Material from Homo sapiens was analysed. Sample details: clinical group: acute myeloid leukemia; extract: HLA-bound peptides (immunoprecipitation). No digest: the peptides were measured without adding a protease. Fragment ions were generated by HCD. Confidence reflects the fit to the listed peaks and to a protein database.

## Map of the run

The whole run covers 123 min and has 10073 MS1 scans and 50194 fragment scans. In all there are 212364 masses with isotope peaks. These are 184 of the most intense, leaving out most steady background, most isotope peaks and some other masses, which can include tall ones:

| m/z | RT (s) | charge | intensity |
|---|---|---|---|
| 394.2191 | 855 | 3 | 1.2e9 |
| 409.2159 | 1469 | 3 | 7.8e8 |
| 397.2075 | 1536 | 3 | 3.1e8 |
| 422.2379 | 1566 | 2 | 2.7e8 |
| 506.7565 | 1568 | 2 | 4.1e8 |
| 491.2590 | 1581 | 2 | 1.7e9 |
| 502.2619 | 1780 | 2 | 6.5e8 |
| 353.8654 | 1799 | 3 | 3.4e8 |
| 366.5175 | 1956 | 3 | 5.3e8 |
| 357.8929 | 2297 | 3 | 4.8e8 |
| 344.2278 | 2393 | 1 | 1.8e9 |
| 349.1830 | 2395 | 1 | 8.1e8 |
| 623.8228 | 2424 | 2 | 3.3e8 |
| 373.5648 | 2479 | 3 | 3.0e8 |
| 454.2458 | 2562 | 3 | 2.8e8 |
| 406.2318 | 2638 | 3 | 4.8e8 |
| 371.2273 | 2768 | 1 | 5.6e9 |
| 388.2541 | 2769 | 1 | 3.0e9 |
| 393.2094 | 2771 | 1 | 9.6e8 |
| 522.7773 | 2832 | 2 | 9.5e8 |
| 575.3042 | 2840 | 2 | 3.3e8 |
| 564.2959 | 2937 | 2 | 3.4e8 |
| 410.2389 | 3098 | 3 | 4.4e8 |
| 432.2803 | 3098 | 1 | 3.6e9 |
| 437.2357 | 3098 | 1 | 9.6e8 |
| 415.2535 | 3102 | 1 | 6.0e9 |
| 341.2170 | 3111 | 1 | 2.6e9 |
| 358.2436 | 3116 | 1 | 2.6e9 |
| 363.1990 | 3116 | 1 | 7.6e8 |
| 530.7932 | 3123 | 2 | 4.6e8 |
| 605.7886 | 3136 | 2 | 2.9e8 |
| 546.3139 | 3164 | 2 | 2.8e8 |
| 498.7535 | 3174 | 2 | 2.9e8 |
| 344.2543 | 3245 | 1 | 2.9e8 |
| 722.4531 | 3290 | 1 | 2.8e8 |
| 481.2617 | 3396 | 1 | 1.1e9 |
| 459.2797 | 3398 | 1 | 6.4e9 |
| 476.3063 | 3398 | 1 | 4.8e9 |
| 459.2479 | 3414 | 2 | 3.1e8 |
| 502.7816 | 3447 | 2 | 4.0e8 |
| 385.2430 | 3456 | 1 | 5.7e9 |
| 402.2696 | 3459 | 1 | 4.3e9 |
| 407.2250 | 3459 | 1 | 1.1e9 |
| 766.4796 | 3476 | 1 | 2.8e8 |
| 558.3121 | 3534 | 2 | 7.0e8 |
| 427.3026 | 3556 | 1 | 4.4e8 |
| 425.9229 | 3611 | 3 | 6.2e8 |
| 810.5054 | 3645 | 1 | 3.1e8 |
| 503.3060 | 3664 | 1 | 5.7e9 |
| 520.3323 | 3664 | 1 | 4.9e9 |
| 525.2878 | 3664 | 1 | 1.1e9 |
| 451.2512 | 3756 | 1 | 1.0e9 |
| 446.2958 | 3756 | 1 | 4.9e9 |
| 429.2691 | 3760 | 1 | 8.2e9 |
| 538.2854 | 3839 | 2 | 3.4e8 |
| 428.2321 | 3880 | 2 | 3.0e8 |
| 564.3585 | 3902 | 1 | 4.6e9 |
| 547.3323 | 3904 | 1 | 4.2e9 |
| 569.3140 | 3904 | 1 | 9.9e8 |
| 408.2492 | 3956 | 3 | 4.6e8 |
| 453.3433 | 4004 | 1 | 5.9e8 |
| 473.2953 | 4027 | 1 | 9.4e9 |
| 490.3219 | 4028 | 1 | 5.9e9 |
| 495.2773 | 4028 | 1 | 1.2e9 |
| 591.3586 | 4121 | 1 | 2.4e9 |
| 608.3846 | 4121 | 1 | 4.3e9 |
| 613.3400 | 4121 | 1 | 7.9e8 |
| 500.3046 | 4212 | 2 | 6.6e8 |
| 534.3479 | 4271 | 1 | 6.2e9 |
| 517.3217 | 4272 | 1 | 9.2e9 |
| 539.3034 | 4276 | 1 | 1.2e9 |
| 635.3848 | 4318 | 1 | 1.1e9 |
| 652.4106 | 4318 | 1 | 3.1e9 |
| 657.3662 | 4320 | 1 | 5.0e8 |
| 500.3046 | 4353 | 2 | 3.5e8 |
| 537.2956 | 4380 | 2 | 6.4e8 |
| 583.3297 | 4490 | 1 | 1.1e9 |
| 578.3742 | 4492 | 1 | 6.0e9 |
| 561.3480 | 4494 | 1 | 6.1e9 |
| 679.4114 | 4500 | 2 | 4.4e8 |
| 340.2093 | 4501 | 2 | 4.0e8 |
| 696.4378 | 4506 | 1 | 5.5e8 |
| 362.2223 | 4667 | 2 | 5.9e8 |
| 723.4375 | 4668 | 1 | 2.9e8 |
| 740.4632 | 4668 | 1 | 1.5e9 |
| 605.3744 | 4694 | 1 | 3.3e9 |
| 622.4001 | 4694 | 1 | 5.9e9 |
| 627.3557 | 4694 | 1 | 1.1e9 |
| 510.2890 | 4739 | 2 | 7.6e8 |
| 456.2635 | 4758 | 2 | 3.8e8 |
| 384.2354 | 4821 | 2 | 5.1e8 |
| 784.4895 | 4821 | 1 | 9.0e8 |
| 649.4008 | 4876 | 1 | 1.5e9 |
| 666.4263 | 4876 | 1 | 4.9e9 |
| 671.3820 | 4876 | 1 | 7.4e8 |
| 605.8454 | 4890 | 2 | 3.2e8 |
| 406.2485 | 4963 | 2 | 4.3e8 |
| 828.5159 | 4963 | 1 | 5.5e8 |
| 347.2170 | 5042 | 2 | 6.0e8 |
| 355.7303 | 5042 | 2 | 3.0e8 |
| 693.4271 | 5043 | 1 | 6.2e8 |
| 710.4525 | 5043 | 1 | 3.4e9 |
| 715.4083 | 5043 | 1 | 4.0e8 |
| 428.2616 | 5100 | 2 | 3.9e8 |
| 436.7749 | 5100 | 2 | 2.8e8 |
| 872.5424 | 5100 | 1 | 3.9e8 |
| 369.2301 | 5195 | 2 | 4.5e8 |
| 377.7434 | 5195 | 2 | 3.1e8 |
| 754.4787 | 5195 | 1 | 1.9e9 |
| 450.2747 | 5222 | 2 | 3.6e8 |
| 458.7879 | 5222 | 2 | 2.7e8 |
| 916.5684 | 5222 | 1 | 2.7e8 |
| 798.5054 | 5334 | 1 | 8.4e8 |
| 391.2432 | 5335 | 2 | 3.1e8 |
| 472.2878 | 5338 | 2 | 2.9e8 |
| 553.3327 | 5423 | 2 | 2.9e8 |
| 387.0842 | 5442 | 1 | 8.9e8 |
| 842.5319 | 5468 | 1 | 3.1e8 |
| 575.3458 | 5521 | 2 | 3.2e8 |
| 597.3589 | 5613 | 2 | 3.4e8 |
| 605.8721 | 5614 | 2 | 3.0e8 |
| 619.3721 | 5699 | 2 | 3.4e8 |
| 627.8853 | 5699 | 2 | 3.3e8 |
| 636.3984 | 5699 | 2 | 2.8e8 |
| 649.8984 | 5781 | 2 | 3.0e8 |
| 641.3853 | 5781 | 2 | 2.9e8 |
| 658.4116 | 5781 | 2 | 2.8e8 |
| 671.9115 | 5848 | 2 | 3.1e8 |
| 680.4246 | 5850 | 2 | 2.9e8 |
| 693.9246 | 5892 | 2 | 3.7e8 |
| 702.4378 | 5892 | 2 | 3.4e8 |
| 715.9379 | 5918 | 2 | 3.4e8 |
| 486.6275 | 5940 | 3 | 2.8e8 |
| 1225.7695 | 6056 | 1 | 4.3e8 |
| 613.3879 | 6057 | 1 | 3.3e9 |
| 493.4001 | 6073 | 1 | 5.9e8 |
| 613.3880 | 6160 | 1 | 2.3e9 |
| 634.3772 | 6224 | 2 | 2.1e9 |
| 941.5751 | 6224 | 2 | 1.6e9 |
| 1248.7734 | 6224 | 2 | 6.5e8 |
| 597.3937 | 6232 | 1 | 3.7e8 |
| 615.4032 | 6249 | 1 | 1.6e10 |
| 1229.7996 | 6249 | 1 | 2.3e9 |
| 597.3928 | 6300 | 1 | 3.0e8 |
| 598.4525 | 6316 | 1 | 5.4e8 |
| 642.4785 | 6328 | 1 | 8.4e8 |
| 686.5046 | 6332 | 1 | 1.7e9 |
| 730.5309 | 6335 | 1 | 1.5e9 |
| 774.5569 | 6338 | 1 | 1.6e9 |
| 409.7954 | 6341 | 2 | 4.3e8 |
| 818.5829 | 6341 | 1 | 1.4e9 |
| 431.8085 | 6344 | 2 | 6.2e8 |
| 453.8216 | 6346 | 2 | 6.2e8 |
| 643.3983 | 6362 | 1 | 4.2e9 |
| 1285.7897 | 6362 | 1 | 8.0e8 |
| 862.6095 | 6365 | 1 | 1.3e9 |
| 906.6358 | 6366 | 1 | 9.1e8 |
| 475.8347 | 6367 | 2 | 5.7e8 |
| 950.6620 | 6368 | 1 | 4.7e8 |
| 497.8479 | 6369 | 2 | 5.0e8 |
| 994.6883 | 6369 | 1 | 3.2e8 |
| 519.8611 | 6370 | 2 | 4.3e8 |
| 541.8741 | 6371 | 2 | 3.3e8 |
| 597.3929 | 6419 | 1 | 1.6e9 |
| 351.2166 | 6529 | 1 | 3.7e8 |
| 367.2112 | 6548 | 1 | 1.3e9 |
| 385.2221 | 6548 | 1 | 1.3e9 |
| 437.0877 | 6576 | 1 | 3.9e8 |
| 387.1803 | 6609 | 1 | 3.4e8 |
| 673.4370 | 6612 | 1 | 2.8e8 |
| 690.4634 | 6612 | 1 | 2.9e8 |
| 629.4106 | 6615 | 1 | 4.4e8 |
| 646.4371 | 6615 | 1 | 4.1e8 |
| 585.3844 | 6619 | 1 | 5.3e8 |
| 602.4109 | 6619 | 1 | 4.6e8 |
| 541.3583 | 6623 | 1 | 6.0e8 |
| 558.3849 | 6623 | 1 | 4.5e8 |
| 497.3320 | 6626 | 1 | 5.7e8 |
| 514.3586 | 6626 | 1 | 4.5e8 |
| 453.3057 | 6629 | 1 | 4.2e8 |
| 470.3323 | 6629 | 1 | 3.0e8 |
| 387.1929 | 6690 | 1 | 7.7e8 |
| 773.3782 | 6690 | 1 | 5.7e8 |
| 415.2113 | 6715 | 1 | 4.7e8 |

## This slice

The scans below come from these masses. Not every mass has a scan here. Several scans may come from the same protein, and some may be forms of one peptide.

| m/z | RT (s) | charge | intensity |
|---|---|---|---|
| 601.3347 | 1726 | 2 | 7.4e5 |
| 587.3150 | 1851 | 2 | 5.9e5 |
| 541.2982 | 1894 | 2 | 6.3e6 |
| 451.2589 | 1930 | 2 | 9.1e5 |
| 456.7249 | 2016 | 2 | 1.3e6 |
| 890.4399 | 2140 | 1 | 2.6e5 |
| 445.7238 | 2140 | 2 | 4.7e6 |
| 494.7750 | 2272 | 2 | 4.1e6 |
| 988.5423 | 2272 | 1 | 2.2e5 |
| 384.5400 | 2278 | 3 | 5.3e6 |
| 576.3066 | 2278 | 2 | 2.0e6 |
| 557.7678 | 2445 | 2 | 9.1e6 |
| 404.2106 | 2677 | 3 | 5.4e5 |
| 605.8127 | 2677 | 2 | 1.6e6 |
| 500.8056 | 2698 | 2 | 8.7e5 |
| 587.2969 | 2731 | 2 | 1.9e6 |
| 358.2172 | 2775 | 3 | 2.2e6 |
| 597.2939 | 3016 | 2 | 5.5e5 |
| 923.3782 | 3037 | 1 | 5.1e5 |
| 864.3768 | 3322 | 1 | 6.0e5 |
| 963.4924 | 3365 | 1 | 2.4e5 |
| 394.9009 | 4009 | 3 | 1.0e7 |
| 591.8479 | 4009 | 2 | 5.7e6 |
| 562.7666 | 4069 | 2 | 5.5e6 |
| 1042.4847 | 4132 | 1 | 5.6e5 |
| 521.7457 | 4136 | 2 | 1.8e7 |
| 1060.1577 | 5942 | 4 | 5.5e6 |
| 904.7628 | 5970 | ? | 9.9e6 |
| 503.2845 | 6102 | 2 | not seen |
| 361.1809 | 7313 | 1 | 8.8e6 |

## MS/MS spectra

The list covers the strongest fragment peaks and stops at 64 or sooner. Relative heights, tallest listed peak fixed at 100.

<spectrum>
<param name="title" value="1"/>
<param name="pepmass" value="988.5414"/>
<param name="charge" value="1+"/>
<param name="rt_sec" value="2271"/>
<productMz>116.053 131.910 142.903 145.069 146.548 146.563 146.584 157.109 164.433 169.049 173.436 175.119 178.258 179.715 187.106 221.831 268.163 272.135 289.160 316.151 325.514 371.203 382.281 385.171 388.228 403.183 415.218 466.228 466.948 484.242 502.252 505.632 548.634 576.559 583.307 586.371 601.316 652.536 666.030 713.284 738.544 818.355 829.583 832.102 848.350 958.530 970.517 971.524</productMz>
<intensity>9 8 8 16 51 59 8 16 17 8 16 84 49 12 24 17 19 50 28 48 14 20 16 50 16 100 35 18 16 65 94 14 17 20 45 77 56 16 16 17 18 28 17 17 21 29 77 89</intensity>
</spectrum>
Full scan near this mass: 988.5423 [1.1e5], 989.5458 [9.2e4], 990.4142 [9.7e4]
Hits: {"SVSEVVVNR": "99%"}
Protein: DNA-directed RNA polymerase, mitochondrial (POLRMT, O00411)
Peak labels:
157.109: y_1-H2O
175.119: y_1
187.106: b_2
289.160: y_2
316.151: int VSE
385.171: b_4-H2O
388.228: y_3
403.183: b_4
415.218: int VSEV
484.242: b_5-H2O
502.252: b_5
583.307: b_6-H2O
586.371: y_5
601.316: b_6
970.517: p-H2O
971.524: p-NH3

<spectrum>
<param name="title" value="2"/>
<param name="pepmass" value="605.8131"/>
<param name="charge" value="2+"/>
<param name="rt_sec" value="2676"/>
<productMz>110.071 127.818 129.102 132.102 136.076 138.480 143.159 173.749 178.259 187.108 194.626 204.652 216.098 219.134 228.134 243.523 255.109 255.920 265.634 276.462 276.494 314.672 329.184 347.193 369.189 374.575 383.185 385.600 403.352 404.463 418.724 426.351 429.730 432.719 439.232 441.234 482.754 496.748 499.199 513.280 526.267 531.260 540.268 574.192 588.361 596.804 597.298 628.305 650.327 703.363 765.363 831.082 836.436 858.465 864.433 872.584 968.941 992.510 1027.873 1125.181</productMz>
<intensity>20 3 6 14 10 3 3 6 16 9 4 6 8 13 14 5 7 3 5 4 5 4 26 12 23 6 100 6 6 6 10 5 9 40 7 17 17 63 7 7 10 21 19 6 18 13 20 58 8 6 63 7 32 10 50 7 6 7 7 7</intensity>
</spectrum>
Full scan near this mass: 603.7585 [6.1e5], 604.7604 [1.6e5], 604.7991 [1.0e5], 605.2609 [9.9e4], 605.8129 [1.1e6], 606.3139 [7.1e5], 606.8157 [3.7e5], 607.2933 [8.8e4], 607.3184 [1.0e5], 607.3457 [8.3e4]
Hits: {"DRIGADHVQSL": "95%"}
Protein: Transcription initiation factor TFIID subunit 6 (TAF6, P49848)
Peak labels:
110.071: H immonium
132.102: y_1
216.098: int QS
219.134: y_2
228.134: int VQ
255.109: b_2-NH3
329.184: y_3-H2O
347.193: y_3
383.185: b_7++
432.719: b_8++
496.748: b_9++
513.280: b_5
531.260: b_10-H2O++
540.268: b_10++
596.804: p-H2O++
597.298: p-NH3++
628.305: b_6
765.363: b_7
836.436: a_8
864.433: b_8

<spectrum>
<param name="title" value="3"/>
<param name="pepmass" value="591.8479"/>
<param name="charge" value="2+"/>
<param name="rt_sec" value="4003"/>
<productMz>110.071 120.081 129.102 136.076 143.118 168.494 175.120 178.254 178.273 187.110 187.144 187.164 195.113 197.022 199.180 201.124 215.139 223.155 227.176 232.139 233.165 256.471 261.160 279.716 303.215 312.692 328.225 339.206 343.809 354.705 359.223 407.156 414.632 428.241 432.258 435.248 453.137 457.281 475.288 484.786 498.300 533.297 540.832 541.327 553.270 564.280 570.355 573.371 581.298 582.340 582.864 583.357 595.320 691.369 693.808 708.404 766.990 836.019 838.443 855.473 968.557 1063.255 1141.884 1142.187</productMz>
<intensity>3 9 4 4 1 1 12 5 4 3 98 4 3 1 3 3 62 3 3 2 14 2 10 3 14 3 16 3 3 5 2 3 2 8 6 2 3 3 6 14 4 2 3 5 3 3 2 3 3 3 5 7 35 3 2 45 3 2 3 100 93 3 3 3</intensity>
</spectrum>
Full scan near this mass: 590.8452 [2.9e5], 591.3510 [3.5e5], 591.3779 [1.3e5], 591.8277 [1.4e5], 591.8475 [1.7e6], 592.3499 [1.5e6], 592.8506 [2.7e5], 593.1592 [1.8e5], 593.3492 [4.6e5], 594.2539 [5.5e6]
Hits: {"TIIFIYEKR": "99%"}
Protein: Basigin (BSG, P35613)
Peak labels:
120.081: F immonium
136.076: Y immonium
175.120: y_1
187.144: a_2
199.180: int II-CO
215.139: b_2
227.176: int II
233.165: int IF-CO
261.160: int IF
303.215: y_2
328.225: b_3
354.705: y_5++
428.241: y_6++
432.258: y_3
457.281: b_4-H2O
475.288: b_4
484.786: y_7++
541.327: y_8++
553.270: int FIYE
595.320: y_4
691.369: y_5-NH3
708.404: y_5
838.443: y_6-NH3
855.473: y_6
968.557: y_7

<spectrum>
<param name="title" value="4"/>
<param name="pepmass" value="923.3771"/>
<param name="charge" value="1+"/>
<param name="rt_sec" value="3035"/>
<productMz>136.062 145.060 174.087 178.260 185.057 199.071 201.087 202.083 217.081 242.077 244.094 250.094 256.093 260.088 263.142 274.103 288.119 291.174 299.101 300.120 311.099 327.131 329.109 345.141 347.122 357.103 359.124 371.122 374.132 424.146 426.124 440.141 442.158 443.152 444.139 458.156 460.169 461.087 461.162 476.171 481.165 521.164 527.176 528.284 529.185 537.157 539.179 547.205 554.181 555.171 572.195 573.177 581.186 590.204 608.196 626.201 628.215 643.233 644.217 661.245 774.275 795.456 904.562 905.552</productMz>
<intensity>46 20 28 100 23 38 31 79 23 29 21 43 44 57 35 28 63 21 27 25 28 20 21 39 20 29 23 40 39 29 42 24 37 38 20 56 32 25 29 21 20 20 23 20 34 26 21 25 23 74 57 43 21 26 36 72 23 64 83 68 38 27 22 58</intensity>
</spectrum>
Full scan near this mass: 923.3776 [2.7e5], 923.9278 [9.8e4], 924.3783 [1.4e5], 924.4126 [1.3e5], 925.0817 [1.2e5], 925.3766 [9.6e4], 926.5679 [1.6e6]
Hits: {"NSDGSEAML": "99%"}
Protein: CCR4-NOT transcription complex subunit 6-like (CNOT6L, Q96LI5)
Peak labels:
174.087: a_2
202.083: b_2
242.077: int SDG-H2O
256.093: int GSE-H2O
260.088: int SDG
263.142: y_2
274.103: int GSE
288.119: int SEA
345.141: int GSEA
347.122: int SDGS
357.103: b_4-NH3
374.132: b_4
443.152: b_5-H2O
444.139: b_5-NH3
461.162: b_5
572.195: b_6-H2O
573.177: b_6-NH3
590.204: b_6
643.233: b_7-H2O
644.217: b_7-NH3
661.245: b_7
774.275: b_8-H2O

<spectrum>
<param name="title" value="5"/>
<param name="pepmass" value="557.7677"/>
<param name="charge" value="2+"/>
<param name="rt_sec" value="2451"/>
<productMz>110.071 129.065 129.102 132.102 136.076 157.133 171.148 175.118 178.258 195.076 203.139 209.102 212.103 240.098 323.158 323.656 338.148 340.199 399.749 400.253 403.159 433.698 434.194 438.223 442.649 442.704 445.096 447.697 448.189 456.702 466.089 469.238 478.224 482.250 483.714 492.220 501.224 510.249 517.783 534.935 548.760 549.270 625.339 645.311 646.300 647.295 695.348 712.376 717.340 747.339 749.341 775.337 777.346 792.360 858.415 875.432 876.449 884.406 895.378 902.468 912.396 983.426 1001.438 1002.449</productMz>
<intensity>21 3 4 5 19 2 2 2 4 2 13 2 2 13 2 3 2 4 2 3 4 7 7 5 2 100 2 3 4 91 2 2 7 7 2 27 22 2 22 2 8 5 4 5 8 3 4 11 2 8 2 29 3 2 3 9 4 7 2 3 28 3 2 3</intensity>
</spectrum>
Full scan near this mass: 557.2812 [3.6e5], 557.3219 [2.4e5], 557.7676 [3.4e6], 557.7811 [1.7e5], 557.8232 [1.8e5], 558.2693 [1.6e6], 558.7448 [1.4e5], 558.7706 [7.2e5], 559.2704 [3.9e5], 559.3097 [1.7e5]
Hits: {"[Gln->pyro-Glu]-QQYSREHAL": "99%"}
Protein: Nuclear receptor-interacting protein 1 (NRIP1, P48552)
Peak labels:
110.071: H immonium
132.102: y_1
136.076: Y immonium
203.139: y_2
209.102: int HA
212.103: a_2
240.098: b_2
323.656: b_5++
338.148: int EHA
340.199: y_3
403.159: b_3
438.223: y_7++
447.697: b_7-H2O++
448.189: b_7-NH3++
456.702: b_7++
469.238: y_4
483.714: b_8-NH3++
492.220: b_8++
548.760: p-H2O++
625.339: y_5
646.300: b_5
695.348: y_6-NH3
712.376: y_6
747.339: a_6
775.337: b_6
858.415: y_7-NH3
875.432: y_7
884.406: a_7
895.378: b_7-NH3
912.396: b_7
983.426: b_8

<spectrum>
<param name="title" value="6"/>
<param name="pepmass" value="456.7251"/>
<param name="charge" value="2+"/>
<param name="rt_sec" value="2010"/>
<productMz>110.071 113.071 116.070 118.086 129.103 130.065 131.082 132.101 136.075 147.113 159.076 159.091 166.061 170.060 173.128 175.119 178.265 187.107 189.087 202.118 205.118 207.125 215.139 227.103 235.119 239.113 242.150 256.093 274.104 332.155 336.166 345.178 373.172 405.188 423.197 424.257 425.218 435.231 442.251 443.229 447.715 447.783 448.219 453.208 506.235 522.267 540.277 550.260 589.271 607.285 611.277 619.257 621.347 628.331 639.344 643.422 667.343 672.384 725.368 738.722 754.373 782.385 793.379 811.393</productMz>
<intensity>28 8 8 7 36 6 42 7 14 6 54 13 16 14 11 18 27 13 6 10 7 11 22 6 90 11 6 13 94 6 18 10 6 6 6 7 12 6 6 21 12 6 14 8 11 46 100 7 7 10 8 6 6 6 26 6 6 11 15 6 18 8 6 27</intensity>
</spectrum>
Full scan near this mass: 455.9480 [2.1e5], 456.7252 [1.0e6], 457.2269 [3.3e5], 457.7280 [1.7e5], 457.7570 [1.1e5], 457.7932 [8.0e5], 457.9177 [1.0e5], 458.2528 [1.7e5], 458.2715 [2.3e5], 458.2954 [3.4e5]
Hits: {"TGDVPHTSV": "99%"}
Protein: Ubiquitin carboxyl-terminal hydrolase 8 (USP8, P40818)
Peak labels:
110.071: H immonium
118.086: y_1
131.082: a_2
159.076: b_2
187.107: y_2-H2O
189.087: int TS
205.118: y_2
207.125: int PH-CO
235.119: int PH
239.113: int HT
256.093: b_3-H2O
274.104: b_3
336.166: int PHT
345.178: a_4
373.172: b_4
423.197: int PHTS
425.218: y_4-H2O
443.229: y_4
447.715: p-H2O++
522.267: y_5-H2O
540.277: y_5
589.271: b_6-H2O
607.285: b_6
639.344: y_6
754.373: y_7
793.379: y_8-H2O
811.393: y_8

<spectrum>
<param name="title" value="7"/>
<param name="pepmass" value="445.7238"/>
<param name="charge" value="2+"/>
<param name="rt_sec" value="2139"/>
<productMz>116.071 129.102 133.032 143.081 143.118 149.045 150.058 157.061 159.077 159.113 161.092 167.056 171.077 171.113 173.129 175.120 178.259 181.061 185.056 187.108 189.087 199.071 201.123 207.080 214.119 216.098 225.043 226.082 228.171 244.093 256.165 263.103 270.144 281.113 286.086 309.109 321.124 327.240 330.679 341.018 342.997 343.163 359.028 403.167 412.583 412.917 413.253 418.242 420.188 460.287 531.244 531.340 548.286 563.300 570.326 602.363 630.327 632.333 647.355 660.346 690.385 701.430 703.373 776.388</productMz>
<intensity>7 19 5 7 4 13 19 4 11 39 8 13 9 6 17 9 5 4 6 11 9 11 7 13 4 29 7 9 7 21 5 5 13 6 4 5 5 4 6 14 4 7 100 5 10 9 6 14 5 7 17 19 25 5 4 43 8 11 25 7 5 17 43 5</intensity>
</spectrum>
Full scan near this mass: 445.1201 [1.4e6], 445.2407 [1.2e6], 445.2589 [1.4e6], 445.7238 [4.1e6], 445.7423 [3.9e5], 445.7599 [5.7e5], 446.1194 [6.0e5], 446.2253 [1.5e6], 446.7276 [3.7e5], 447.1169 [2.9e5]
Hits: {"NEVKVNGM": "99%"}
Protein: DNA repair protein REV1 (REV1, Q9UBZ9)
Peak labels:
150.058: y_1
207.080: y_2
216.098: a_2
226.082: b_2-H2O
244.093: b_2
321.124: y_3
327.240: int VKV
343.163: b_3
403.167: y_4-NH3
420.188: y_4
548.286: y_5
570.326: b_5
630.327: y_6-NH3
647.355: y_6
776.388: y_7

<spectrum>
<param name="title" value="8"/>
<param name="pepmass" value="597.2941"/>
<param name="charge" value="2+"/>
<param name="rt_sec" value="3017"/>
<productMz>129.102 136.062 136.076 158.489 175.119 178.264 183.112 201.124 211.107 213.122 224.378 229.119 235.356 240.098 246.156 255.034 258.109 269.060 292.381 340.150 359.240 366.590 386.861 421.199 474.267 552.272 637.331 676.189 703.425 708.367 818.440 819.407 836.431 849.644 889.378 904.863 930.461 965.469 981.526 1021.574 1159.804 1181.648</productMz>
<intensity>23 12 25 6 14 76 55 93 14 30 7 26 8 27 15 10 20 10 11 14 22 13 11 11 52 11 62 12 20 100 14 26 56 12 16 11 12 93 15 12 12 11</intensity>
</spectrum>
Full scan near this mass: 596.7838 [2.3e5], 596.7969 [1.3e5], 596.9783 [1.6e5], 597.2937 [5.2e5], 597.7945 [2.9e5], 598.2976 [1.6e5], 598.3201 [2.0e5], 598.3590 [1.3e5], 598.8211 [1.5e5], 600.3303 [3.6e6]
Hits: {"EVEQAYDLAR": "99%"}
Protein: Proteasome subunit beta type-5 (PSMB5, P28074)
Peak labels:
136.076: Y immonium
175.119: y_1
201.124: a_2
211.107: b_2-H2O
229.119: b_2
240.098: int EQ-H2O
246.156: y_2
258.109: int EQ
340.150: b_3-H2O
359.240: y_3
474.267: y_4
637.331: y_5
708.367: y_6
819.407: y_7-NH3
836.431: y_7
965.469: y_8

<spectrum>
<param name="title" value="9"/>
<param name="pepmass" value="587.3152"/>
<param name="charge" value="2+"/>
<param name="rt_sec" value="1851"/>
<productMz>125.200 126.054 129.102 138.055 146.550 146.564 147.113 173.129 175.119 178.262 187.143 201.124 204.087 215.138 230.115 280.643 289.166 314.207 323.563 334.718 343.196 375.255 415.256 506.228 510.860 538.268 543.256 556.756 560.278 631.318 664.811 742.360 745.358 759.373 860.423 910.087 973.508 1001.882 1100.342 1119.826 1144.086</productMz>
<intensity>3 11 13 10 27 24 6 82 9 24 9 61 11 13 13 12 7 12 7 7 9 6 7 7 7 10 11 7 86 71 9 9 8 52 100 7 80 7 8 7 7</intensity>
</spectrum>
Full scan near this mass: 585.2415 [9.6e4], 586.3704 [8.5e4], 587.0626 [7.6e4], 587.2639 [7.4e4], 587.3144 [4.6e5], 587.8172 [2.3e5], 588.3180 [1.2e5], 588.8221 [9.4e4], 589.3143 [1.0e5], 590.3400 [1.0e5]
Hits: {"TVITQAPSSNR": "99%"}
Protein: Cyclic AMP-dependent transcription factor ATF-2 (ATF2, P15336)
Peak labels:
173.129: a_2
175.119: y_1
187.143: int IT-CO
201.124: b_2
215.138: int IT
230.115: int TQ
280.643: y_5++
314.207: b_3
343.196: int ITQ
415.256: b_4
543.256: y_5-NH3
560.278: y_5
631.318: y_6
759.373: y_7
860.423: y_8
973.508: y_9

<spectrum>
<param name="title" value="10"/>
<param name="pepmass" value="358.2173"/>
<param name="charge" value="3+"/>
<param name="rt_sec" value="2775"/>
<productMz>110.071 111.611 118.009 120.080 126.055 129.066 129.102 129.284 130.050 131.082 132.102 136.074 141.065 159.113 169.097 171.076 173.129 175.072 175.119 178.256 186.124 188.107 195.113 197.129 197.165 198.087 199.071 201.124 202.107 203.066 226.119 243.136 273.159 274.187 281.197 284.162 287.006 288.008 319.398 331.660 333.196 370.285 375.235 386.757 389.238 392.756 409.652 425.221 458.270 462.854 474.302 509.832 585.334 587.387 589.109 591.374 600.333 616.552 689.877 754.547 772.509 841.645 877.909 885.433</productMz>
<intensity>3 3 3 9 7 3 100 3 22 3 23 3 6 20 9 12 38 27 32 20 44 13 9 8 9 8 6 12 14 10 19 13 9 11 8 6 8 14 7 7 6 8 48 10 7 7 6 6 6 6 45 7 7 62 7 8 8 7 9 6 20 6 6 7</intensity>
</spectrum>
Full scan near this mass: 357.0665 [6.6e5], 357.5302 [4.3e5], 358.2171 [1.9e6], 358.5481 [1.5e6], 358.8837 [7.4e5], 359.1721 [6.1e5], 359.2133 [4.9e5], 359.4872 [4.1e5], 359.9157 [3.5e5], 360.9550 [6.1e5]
Hits: unknown

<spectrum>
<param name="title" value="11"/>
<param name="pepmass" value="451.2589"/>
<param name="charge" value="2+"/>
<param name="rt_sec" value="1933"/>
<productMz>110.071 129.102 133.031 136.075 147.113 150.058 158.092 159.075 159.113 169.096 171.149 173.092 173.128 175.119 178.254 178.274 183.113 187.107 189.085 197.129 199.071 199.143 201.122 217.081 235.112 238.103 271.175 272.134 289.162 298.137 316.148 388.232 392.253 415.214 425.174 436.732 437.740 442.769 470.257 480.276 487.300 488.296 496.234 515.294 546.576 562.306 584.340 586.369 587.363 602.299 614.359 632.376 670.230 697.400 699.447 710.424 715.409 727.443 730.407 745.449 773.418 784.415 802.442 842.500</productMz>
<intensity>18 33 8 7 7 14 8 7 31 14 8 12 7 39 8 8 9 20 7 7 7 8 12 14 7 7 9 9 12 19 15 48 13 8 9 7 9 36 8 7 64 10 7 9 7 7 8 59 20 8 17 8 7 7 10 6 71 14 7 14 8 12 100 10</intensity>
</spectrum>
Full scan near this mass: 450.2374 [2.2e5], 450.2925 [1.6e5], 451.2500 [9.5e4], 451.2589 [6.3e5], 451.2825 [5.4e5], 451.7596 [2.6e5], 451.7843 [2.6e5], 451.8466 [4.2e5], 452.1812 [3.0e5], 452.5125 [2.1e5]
Compared with scan 1, the neutral mass is about 87.03 Da lighter. The peaks in common include scan 1's y_1, y_2, y_3 and y_5. Moved by the same mass: that scan's b_4 to 316.148 (b_3 here), b_5 to 415.214 (b_4 here).
Hits: {"VSEVVVNR": "99%"}
Protein: DNA-directed RNA polymerase, mitochondrial (POLRMT, O00411)
Peak labels:
158.092: y_1-NH3
159.113: a_2
169.096: b_2-H2O
171.149: int VV-CO
175.119: y_1
187.107: b_2
189.085: int SE-CO
199.071: int SE-H2O
199.143: int VV
217.081: int SE
272.134: y_2-NH3
289.162: y_2
298.137: b_3-H2O
316.148: b_3
388.232: y_3
415.214: b_4
487.300: y_4
586.369: y_5
697.400: y_6-H2O
715.409: y_6
802.442: y_7

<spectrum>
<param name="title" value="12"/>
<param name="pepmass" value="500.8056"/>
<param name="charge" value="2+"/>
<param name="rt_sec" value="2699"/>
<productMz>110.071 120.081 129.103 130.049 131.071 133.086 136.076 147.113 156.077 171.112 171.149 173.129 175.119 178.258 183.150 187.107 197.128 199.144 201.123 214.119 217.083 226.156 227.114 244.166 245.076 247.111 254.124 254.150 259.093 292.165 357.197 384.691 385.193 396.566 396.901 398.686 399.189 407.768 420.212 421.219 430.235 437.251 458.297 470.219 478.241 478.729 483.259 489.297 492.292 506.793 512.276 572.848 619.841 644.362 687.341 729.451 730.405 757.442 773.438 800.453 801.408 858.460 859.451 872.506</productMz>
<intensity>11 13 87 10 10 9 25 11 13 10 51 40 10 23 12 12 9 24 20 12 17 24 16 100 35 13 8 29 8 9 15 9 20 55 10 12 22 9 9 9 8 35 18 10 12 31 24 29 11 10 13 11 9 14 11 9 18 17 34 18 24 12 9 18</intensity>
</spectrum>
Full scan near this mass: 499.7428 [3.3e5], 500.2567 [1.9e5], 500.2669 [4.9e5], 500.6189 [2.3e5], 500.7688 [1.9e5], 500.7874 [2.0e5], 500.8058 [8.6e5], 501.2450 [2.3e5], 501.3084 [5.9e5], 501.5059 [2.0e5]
Hits: {"KVSDLTIPK": "99%"}
Protein: Pleckstrin homology domain-containing family G member 2 (PLEKHG2, Q9H7P9)
Peak labels:
129.103: y_1-H2O
147.113: y_1
226.156: y_2-H2O
244.166: y_2
430.235: b_4
458.297: y_4
492.292: p-NH3++
644.362: b_6
729.451: a_7
757.442: b_7
773.438: y_7
872.506: y_8

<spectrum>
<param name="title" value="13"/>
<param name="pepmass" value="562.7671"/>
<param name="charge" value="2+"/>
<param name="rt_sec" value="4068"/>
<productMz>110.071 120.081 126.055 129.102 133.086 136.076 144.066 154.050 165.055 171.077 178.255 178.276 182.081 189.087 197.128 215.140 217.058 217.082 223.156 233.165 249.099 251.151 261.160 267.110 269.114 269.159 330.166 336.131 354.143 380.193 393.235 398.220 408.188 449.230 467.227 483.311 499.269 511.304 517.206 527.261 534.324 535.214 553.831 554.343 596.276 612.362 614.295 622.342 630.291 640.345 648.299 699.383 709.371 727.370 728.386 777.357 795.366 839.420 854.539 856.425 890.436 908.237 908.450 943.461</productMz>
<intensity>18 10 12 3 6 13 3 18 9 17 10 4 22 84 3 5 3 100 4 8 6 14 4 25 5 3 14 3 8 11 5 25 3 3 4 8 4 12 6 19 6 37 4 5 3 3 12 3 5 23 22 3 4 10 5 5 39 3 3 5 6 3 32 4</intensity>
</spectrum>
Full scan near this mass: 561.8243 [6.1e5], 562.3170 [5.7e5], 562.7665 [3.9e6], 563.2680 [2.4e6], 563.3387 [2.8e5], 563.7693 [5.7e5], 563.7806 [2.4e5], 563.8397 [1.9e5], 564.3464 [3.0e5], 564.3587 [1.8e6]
Hits: {"SEIFLHESY": "99%"}
Protein: LysM and putative peptidoglycan-binding domain-containing protein 4 (LYSMD4, Q5XG99)
Peak labels:
110.071: H immonium
120.081: F immonium
136.076: Y immonium
182.081: y_1
189.087: a_2
217.082: b_2
223.156: int LH-CO
233.165: int IF-CO
249.099: int HE-H2O
251.151: int LH
261.160: int IF
267.110: int HE
269.114: y_2
330.166: b_3
336.131: int HES-H2O
354.143: int HES
380.193: int LHE
398.220: int FLH
467.227: int LHES
511.304: int IFLH
517.206: y_4-H2O
527.261: int FLHE
535.214: y_4
630.291: y_5-H2O
648.299: y_5
699.383: a_6
709.371: b_6-H2O
727.370: b_6
777.357: y_6-H2O
795.366: y_6
856.425: b_7
890.436: y_7-H2O
908.450: y_7
943.461: b_8

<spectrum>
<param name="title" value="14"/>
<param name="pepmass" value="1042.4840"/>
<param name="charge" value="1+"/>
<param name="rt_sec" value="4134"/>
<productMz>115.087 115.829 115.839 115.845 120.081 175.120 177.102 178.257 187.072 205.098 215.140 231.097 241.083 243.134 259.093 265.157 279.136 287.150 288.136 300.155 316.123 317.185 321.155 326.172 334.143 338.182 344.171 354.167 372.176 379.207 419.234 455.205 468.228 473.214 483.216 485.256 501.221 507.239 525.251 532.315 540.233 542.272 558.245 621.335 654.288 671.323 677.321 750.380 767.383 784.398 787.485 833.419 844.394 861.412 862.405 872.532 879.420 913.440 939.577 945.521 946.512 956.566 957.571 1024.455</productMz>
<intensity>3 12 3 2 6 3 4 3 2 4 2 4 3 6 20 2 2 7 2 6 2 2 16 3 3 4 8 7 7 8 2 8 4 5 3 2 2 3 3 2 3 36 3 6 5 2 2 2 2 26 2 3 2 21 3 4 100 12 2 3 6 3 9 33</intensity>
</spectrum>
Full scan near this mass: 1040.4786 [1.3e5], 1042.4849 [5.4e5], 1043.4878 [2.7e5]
Hits: {"EEIEGFRY": "99%"}
Protein: Probable ATP-dependent RNA helicase DDX56 (DDX56, Q9NY93)
Peak labels:
120.081: F immonium
177.102: int GF-CO
187.072: int EG
205.098: int GF
215.140: int EI-CO
231.097: a_2
243.134: int EI
259.093: b_2
300.155: int IEG
334.143: int EGF
338.182: y_2
372.176: b_3
483.216: b_4-H2O
485.256: y_3
501.221: b_4
525.251: y_4-NH3
540.233: b_5-H2O
542.272: y_4
558.245: b_5
654.288: y_5-NH3
671.323: y_5
767.383: y_6-NH3
784.398: y_6
833.419: a_7
844.394: b_7-NH3
861.412: b_7
913.440: y_7

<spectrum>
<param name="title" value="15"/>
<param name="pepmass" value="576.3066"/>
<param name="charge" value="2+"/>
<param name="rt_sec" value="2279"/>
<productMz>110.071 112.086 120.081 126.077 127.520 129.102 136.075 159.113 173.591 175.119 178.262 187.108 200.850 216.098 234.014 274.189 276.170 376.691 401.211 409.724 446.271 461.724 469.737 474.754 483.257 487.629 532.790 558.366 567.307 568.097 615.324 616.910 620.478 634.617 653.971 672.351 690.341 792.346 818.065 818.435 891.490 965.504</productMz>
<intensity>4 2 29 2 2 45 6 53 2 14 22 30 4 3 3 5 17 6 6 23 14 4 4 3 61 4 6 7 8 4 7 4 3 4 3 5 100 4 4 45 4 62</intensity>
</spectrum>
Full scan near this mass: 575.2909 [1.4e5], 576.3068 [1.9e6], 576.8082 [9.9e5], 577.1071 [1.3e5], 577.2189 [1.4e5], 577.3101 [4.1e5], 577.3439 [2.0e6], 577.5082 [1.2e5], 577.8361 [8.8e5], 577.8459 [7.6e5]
Hits: {"SVFKDEATVR": "99%"}
Protein: Ran GTPase-activating protein 1 (RANGAP1, P46060)
Peak labels:
112.086: R-NH3 immonium
120.081: F immonium
159.113: a_2
175.119: y_1
187.108: b_2
274.189: y_2
276.170: int FK
401.211: y_7-NH3++
409.724: y_7++
446.271: y_4
483.257: y_8++
532.790: y_9++
567.307: p-H2O++
690.341: y_6
818.435: y_7
965.504: y_8

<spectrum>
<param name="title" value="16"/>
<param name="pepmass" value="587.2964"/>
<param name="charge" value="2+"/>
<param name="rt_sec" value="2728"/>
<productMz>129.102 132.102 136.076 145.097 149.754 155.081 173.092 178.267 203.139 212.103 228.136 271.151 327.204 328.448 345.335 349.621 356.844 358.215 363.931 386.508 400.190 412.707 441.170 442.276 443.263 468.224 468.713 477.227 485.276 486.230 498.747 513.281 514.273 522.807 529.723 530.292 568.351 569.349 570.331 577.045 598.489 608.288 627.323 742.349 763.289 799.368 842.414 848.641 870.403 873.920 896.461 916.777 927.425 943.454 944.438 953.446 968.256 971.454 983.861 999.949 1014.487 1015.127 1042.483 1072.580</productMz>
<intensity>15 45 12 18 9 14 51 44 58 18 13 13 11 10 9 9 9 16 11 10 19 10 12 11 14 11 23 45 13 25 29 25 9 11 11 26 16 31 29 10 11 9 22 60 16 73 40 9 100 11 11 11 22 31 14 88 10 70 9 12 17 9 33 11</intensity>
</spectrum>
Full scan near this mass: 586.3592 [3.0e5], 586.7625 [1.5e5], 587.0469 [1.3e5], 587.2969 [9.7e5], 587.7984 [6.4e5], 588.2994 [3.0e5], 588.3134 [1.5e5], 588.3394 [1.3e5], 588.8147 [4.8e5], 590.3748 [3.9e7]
Hits: {"NRLENDGATAL": "99%"}
Protein: Ran GTPase-activating protein 1 (RANGAP1, P46060)
Peak labels:
132.102: y_1
145.097: int AT-CO
155.081: int AT-H2O
173.092: int AT
203.139: y_2
271.151: b_2
400.190: b_7++
477.227: b_9-H2O++
486.230: b_9++
513.281: b_4
627.323: b_5
742.349: b_6
799.368: b_7
842.414: a_8
870.403: b_8
943.454: a_9
953.446: b_9-H2O
971.454: b_9
1042.483: b_10

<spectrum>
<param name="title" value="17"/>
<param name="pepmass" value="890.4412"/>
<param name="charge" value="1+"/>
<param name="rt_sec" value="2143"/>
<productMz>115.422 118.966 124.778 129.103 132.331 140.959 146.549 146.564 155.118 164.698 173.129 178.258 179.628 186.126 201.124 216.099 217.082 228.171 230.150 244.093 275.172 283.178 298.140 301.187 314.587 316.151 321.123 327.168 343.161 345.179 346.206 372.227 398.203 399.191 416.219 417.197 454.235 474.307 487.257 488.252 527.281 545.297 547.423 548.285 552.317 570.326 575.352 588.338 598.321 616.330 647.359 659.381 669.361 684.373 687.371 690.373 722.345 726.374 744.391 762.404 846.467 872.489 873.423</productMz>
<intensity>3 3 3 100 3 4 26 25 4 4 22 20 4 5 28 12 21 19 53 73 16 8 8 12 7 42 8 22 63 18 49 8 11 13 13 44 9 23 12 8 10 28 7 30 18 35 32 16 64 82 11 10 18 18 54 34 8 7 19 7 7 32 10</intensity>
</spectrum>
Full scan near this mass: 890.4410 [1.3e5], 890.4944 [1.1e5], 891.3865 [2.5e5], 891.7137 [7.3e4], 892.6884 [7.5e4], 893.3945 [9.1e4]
The same neutral mass as scan 7, in a different charge state and at about the same time. Shared peaks include scan 7's b_2, b_3, b_5, y_3, y_5 and y_6.
Hits: {"NEVKVNGM": "98%"}
Protein: DNA repair protein REV1 (REV1, Q9UBZ9)
Peak labels:
216.099: a_2
244.093: b_2
321.123: y_3
343.161: b_3
454.235: b_4-NH3
548.285: y_5
552.317: b_5-H2O
570.326: b_5
647.359: y_6
684.373: b_6
873.423: p-NH3
Probably co-isolated: TVDTKAAGK, charge 1, m/z 890.49; its peaks: b_2 201.124, y_3 275.172, b_3 316.151, y_4 346.206, b_4 417.197, y_5 474.307, b_5 545.297, y_6 575.352, b_6 616.330, b_7 687.371, b_8 744.391

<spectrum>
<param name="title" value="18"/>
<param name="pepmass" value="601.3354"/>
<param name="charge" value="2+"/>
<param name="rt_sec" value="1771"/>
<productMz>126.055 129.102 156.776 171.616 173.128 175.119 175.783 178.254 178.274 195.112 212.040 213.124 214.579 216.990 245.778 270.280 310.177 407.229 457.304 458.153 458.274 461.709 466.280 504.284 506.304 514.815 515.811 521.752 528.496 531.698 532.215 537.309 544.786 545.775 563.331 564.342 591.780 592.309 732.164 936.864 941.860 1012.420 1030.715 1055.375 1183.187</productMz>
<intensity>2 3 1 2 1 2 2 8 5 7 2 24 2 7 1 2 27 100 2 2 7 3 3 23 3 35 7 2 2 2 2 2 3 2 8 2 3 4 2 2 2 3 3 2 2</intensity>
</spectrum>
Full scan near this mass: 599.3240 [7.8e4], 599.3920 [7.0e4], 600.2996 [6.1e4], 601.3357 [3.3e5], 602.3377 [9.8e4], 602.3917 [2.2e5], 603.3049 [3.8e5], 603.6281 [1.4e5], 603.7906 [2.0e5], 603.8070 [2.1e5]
Hits: unidentified

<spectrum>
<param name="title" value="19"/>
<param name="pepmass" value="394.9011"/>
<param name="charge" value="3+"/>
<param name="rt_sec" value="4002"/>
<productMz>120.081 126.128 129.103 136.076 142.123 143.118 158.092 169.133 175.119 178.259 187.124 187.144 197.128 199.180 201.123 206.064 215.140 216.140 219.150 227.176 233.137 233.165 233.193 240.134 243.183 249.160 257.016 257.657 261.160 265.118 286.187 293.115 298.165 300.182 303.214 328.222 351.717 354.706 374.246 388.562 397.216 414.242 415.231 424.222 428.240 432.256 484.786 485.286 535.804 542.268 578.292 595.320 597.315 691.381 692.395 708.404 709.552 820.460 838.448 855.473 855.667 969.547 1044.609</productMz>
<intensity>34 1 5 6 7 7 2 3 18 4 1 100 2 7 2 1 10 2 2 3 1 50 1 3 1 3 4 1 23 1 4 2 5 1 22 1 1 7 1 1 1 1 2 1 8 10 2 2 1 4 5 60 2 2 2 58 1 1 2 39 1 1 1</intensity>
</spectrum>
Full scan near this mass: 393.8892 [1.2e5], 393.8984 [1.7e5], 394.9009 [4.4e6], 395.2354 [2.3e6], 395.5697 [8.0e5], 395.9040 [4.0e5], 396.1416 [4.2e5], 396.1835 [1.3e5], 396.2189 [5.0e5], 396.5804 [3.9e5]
The same neutral mass as scan 3, in a different charge state and at about the same time. The peaks in common include that scan's y_2, y_3, y_4, y_5, y_5++, y_6, y_6++ and y_7++.
Hits: {"TIIFIYEKR": "99%"}
Protein: Basigin (BSG, P35613)
Peak labels:
120.081: F immonium
136.076: Y immonium
158.092: y_1-NH3
175.119: y_1
187.144: a_2
197.128: b_2-H2O
199.180: int II-CO
215.140: b_2
216.140: b_2 isotope
227.176: int II
233.165: int IF-CO
261.160: int IF
265.118: int YE-CO
286.187: y_2-NH3
293.115: int YE
298.165: y_4++
303.214: y_2
328.222: b_3
354.706: y_5++
374.246: int IIF
414.242: y_3-H2O
415.231: y_3-NH3
424.222: int FIY
428.240: y_6++
432.256: y_3
484.786: y_7++
485.286: y_7++ isotope
578.292: y_4-NH3
595.320: y_4
691.381: y_5-NH3
708.404: y_5
838.448: y_6-NH3
855.473: y_6

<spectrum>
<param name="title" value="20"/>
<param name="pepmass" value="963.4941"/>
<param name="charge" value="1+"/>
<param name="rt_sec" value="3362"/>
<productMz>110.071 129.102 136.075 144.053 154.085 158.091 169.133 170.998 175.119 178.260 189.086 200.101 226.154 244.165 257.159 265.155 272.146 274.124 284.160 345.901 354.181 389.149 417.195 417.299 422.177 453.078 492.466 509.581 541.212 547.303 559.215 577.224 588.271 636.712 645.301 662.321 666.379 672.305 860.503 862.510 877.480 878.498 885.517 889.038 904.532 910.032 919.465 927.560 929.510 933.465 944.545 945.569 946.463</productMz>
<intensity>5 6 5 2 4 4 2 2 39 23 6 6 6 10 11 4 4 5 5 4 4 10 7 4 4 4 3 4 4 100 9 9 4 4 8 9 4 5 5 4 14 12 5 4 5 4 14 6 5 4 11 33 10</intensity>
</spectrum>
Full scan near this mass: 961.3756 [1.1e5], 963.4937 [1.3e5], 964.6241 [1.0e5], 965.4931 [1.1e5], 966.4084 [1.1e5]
Hits: {"STIDCGLVR": "95%"}
Protein: Mitochondrial import inner membrane translocase subunit Tim17-B (TIMM17B, O60830)
Peak labels:
175.119: y_1
189.086: b_2
389.149: int IDCG
417.195: b_4
547.303: y_5
559.215: b_6-H2O
577.224: b_6
645.301: y_6-NH3
662.321: y_6
672.305: b_7-H2O
946.463: p-NH3

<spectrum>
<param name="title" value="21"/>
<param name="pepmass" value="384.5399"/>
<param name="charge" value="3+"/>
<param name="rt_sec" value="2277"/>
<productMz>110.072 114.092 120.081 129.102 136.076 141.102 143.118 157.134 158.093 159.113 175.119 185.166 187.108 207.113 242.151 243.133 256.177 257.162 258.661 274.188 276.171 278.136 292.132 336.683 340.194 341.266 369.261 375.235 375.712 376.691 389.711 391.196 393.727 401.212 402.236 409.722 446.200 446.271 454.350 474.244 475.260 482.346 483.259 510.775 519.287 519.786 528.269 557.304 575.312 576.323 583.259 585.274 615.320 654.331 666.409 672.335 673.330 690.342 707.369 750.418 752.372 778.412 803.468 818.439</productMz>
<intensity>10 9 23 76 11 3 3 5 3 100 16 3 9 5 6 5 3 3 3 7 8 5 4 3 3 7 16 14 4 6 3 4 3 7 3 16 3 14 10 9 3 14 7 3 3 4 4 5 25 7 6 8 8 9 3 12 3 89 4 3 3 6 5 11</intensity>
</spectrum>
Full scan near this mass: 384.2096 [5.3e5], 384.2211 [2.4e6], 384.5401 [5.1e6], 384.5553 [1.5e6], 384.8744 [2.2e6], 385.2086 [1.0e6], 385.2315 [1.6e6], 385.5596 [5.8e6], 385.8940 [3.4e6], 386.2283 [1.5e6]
The same neutral mass as scan 15, at another charge and at about the same time. Recurring here: scan 15's b_2, y_1, y_2, y_4, y_6, y_7, y_7++ and y_8++.
Hits: {"SVFKDEATVR": "99%"}
Protein: Ran GTPase-activating protein 1 (RANGAP1, P46060)
Peak labels:
120.081: F immonium
158.093: y_1-NH3
159.113: a_2
175.119: y_1
187.108: b_2
256.177: y_2-H2O
257.162: y_2-NH3
274.188: y_2
276.171: int FK
375.235: y_3
391.196: int FKD
401.212: y_7-NH3++
409.722: y_7++
446.271: y_4
483.259: y_8++
557.304: y_5-H2O
575.312: y_5
672.335: y_6-H2O
690.342: y_6
818.439: y_7

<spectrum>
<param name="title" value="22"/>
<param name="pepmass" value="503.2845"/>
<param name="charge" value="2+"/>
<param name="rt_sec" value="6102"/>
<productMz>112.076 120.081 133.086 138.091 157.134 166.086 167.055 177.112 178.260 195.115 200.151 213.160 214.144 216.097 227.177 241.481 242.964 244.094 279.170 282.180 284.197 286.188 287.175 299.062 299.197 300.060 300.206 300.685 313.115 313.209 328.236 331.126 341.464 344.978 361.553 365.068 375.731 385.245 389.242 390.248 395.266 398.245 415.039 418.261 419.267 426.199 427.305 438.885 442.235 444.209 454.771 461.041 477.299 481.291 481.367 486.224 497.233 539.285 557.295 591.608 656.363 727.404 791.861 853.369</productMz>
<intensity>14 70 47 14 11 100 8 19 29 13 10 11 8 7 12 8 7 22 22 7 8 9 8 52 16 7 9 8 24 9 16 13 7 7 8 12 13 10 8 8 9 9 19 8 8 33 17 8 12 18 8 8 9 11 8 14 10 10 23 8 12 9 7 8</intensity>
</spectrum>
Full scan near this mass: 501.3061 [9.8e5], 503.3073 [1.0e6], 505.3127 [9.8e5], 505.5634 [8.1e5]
Hits: {"NESIIVALF": "99%"}
Protein: Ubiquitin carboxyl-terminal hydrolase 8 (USP8, P40818)
Peak labels:
120.081: F immonium
166.086: y_1
216.097: a_2
244.094: b_2
279.170: y_2
284.197: int IVA
313.115: b_3-H2O
331.126: b_3
426.199: b_4-H2O
444.209: b_4
539.285: b_5-H2O
557.295: b_5
656.363: b_6
727.404: b_7

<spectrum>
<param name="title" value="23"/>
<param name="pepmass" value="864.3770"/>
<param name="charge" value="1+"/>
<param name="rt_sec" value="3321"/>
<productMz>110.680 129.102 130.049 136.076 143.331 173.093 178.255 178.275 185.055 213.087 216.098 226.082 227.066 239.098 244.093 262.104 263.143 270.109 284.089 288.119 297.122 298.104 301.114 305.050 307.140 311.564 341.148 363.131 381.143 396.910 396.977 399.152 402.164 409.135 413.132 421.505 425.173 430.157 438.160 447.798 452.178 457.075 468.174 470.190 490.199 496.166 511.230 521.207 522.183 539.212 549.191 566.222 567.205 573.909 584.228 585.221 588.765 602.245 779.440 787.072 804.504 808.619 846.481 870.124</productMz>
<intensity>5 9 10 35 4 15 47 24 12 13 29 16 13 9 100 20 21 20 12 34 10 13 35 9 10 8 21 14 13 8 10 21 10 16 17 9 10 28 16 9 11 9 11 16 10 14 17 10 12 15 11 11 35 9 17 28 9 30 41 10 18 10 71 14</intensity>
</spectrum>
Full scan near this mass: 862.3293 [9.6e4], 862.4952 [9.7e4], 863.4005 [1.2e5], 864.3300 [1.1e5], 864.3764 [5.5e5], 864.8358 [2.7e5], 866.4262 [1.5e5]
Hits: {"NEGETAML": "85%"}
Protein: Basigin (BSG, P35613)
Peak labels:
216.098: a_2
244.093: b_2
263.143: y_2
270.109: int GET-H2O
288.119: int GET
301.114: b_3
402.164: a_4
413.132: b_4-NH3
430.157: b_4
584.228: b_6-H2O
585.221: b_6-NH3
602.245: b_6

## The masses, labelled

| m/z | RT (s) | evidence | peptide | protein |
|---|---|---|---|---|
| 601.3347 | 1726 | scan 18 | not assigned | - |
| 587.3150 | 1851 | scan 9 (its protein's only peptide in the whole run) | TVITQAPSSNR | ATF2 (rests on one peptide) |
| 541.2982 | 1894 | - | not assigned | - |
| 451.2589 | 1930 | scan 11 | VSEVVVNR | POLRMT |
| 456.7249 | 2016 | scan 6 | TGDVPHTSV | USP8 |
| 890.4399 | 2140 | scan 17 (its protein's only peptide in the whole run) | NEVKVNGM | REV1 (rests on one peptide) |
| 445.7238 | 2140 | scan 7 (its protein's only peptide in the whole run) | NEVKVNGM | REV1 (rests on one peptide) |
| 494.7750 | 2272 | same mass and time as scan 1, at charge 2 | SVSEVVVNR | POLRMT |
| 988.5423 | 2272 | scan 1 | SVSEVVVNR | POLRMT |
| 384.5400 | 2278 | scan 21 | SVFKDEATVR | RANGAP1 |
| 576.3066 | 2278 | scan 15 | SVFKDEATVR | RANGAP1 |
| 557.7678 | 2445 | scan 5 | [Gln->pyro-Glu]-QQYSREHAL | NRIP1 |
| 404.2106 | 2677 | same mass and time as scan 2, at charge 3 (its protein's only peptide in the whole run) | DRIGADHVQSL | TAF6 (rests on one peptide) |
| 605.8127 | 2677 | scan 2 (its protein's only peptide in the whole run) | DRIGADHVQSL | TAF6 (rests on one peptide) |
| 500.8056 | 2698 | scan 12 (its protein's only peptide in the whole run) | KVSDLTIPK | PLEKHG2 (rests on one peptide) |
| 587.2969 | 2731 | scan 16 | NRLENDGATAL | RANGAP1 |
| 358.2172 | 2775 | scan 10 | not assigned | - |
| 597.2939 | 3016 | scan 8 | EVEQAYDLAR | PSMB5 |
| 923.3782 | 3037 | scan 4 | NSDGSEAML | CNOT6L |
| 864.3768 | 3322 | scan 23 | NEGETAML | BSG |
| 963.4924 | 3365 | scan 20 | STIDCGLVR | TIMM17B |
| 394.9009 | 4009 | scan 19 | TIIFIYEKR | BSG |
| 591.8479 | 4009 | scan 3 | TIIFIYEKR | BSG |
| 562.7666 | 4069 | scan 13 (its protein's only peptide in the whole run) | SEIFLHESY | LYSMD4 (rests on one peptide) |
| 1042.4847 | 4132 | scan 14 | EEIEGFRY | DDX56 |
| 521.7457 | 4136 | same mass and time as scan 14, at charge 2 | EEIEGFRY | DDX56 |
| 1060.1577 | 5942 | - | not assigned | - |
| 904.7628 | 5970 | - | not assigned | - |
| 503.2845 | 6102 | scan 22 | NESIIVALF | USP8 |
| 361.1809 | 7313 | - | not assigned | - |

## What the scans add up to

- Scans 1 and 11: 2 peptides of DNA-directed RNA polymerase, mitochondrial (POLRMT, O00411). These scans cover residues 77-85 of its 1230 residues.
- Scans 3, 19 and 23: 2 peptides of Basigin (BSG, P35613). These scans cover residues 233-240 and 340-348 of its 385 residues.
- Scans 6 and 22: 2 peptides of Ubiquitin carboxyl-terminal hydrolase 8 (USP8, P40818). These scans cover residues 585-593 and 918-926 of its 1118 residues.
- Scans 15, 16 and 21: 2 peptides of Ran GTPase-activating protein 1 (RANGAP1, P46060). These scans cover residues 190-200 and 478-487 of its 587 residues.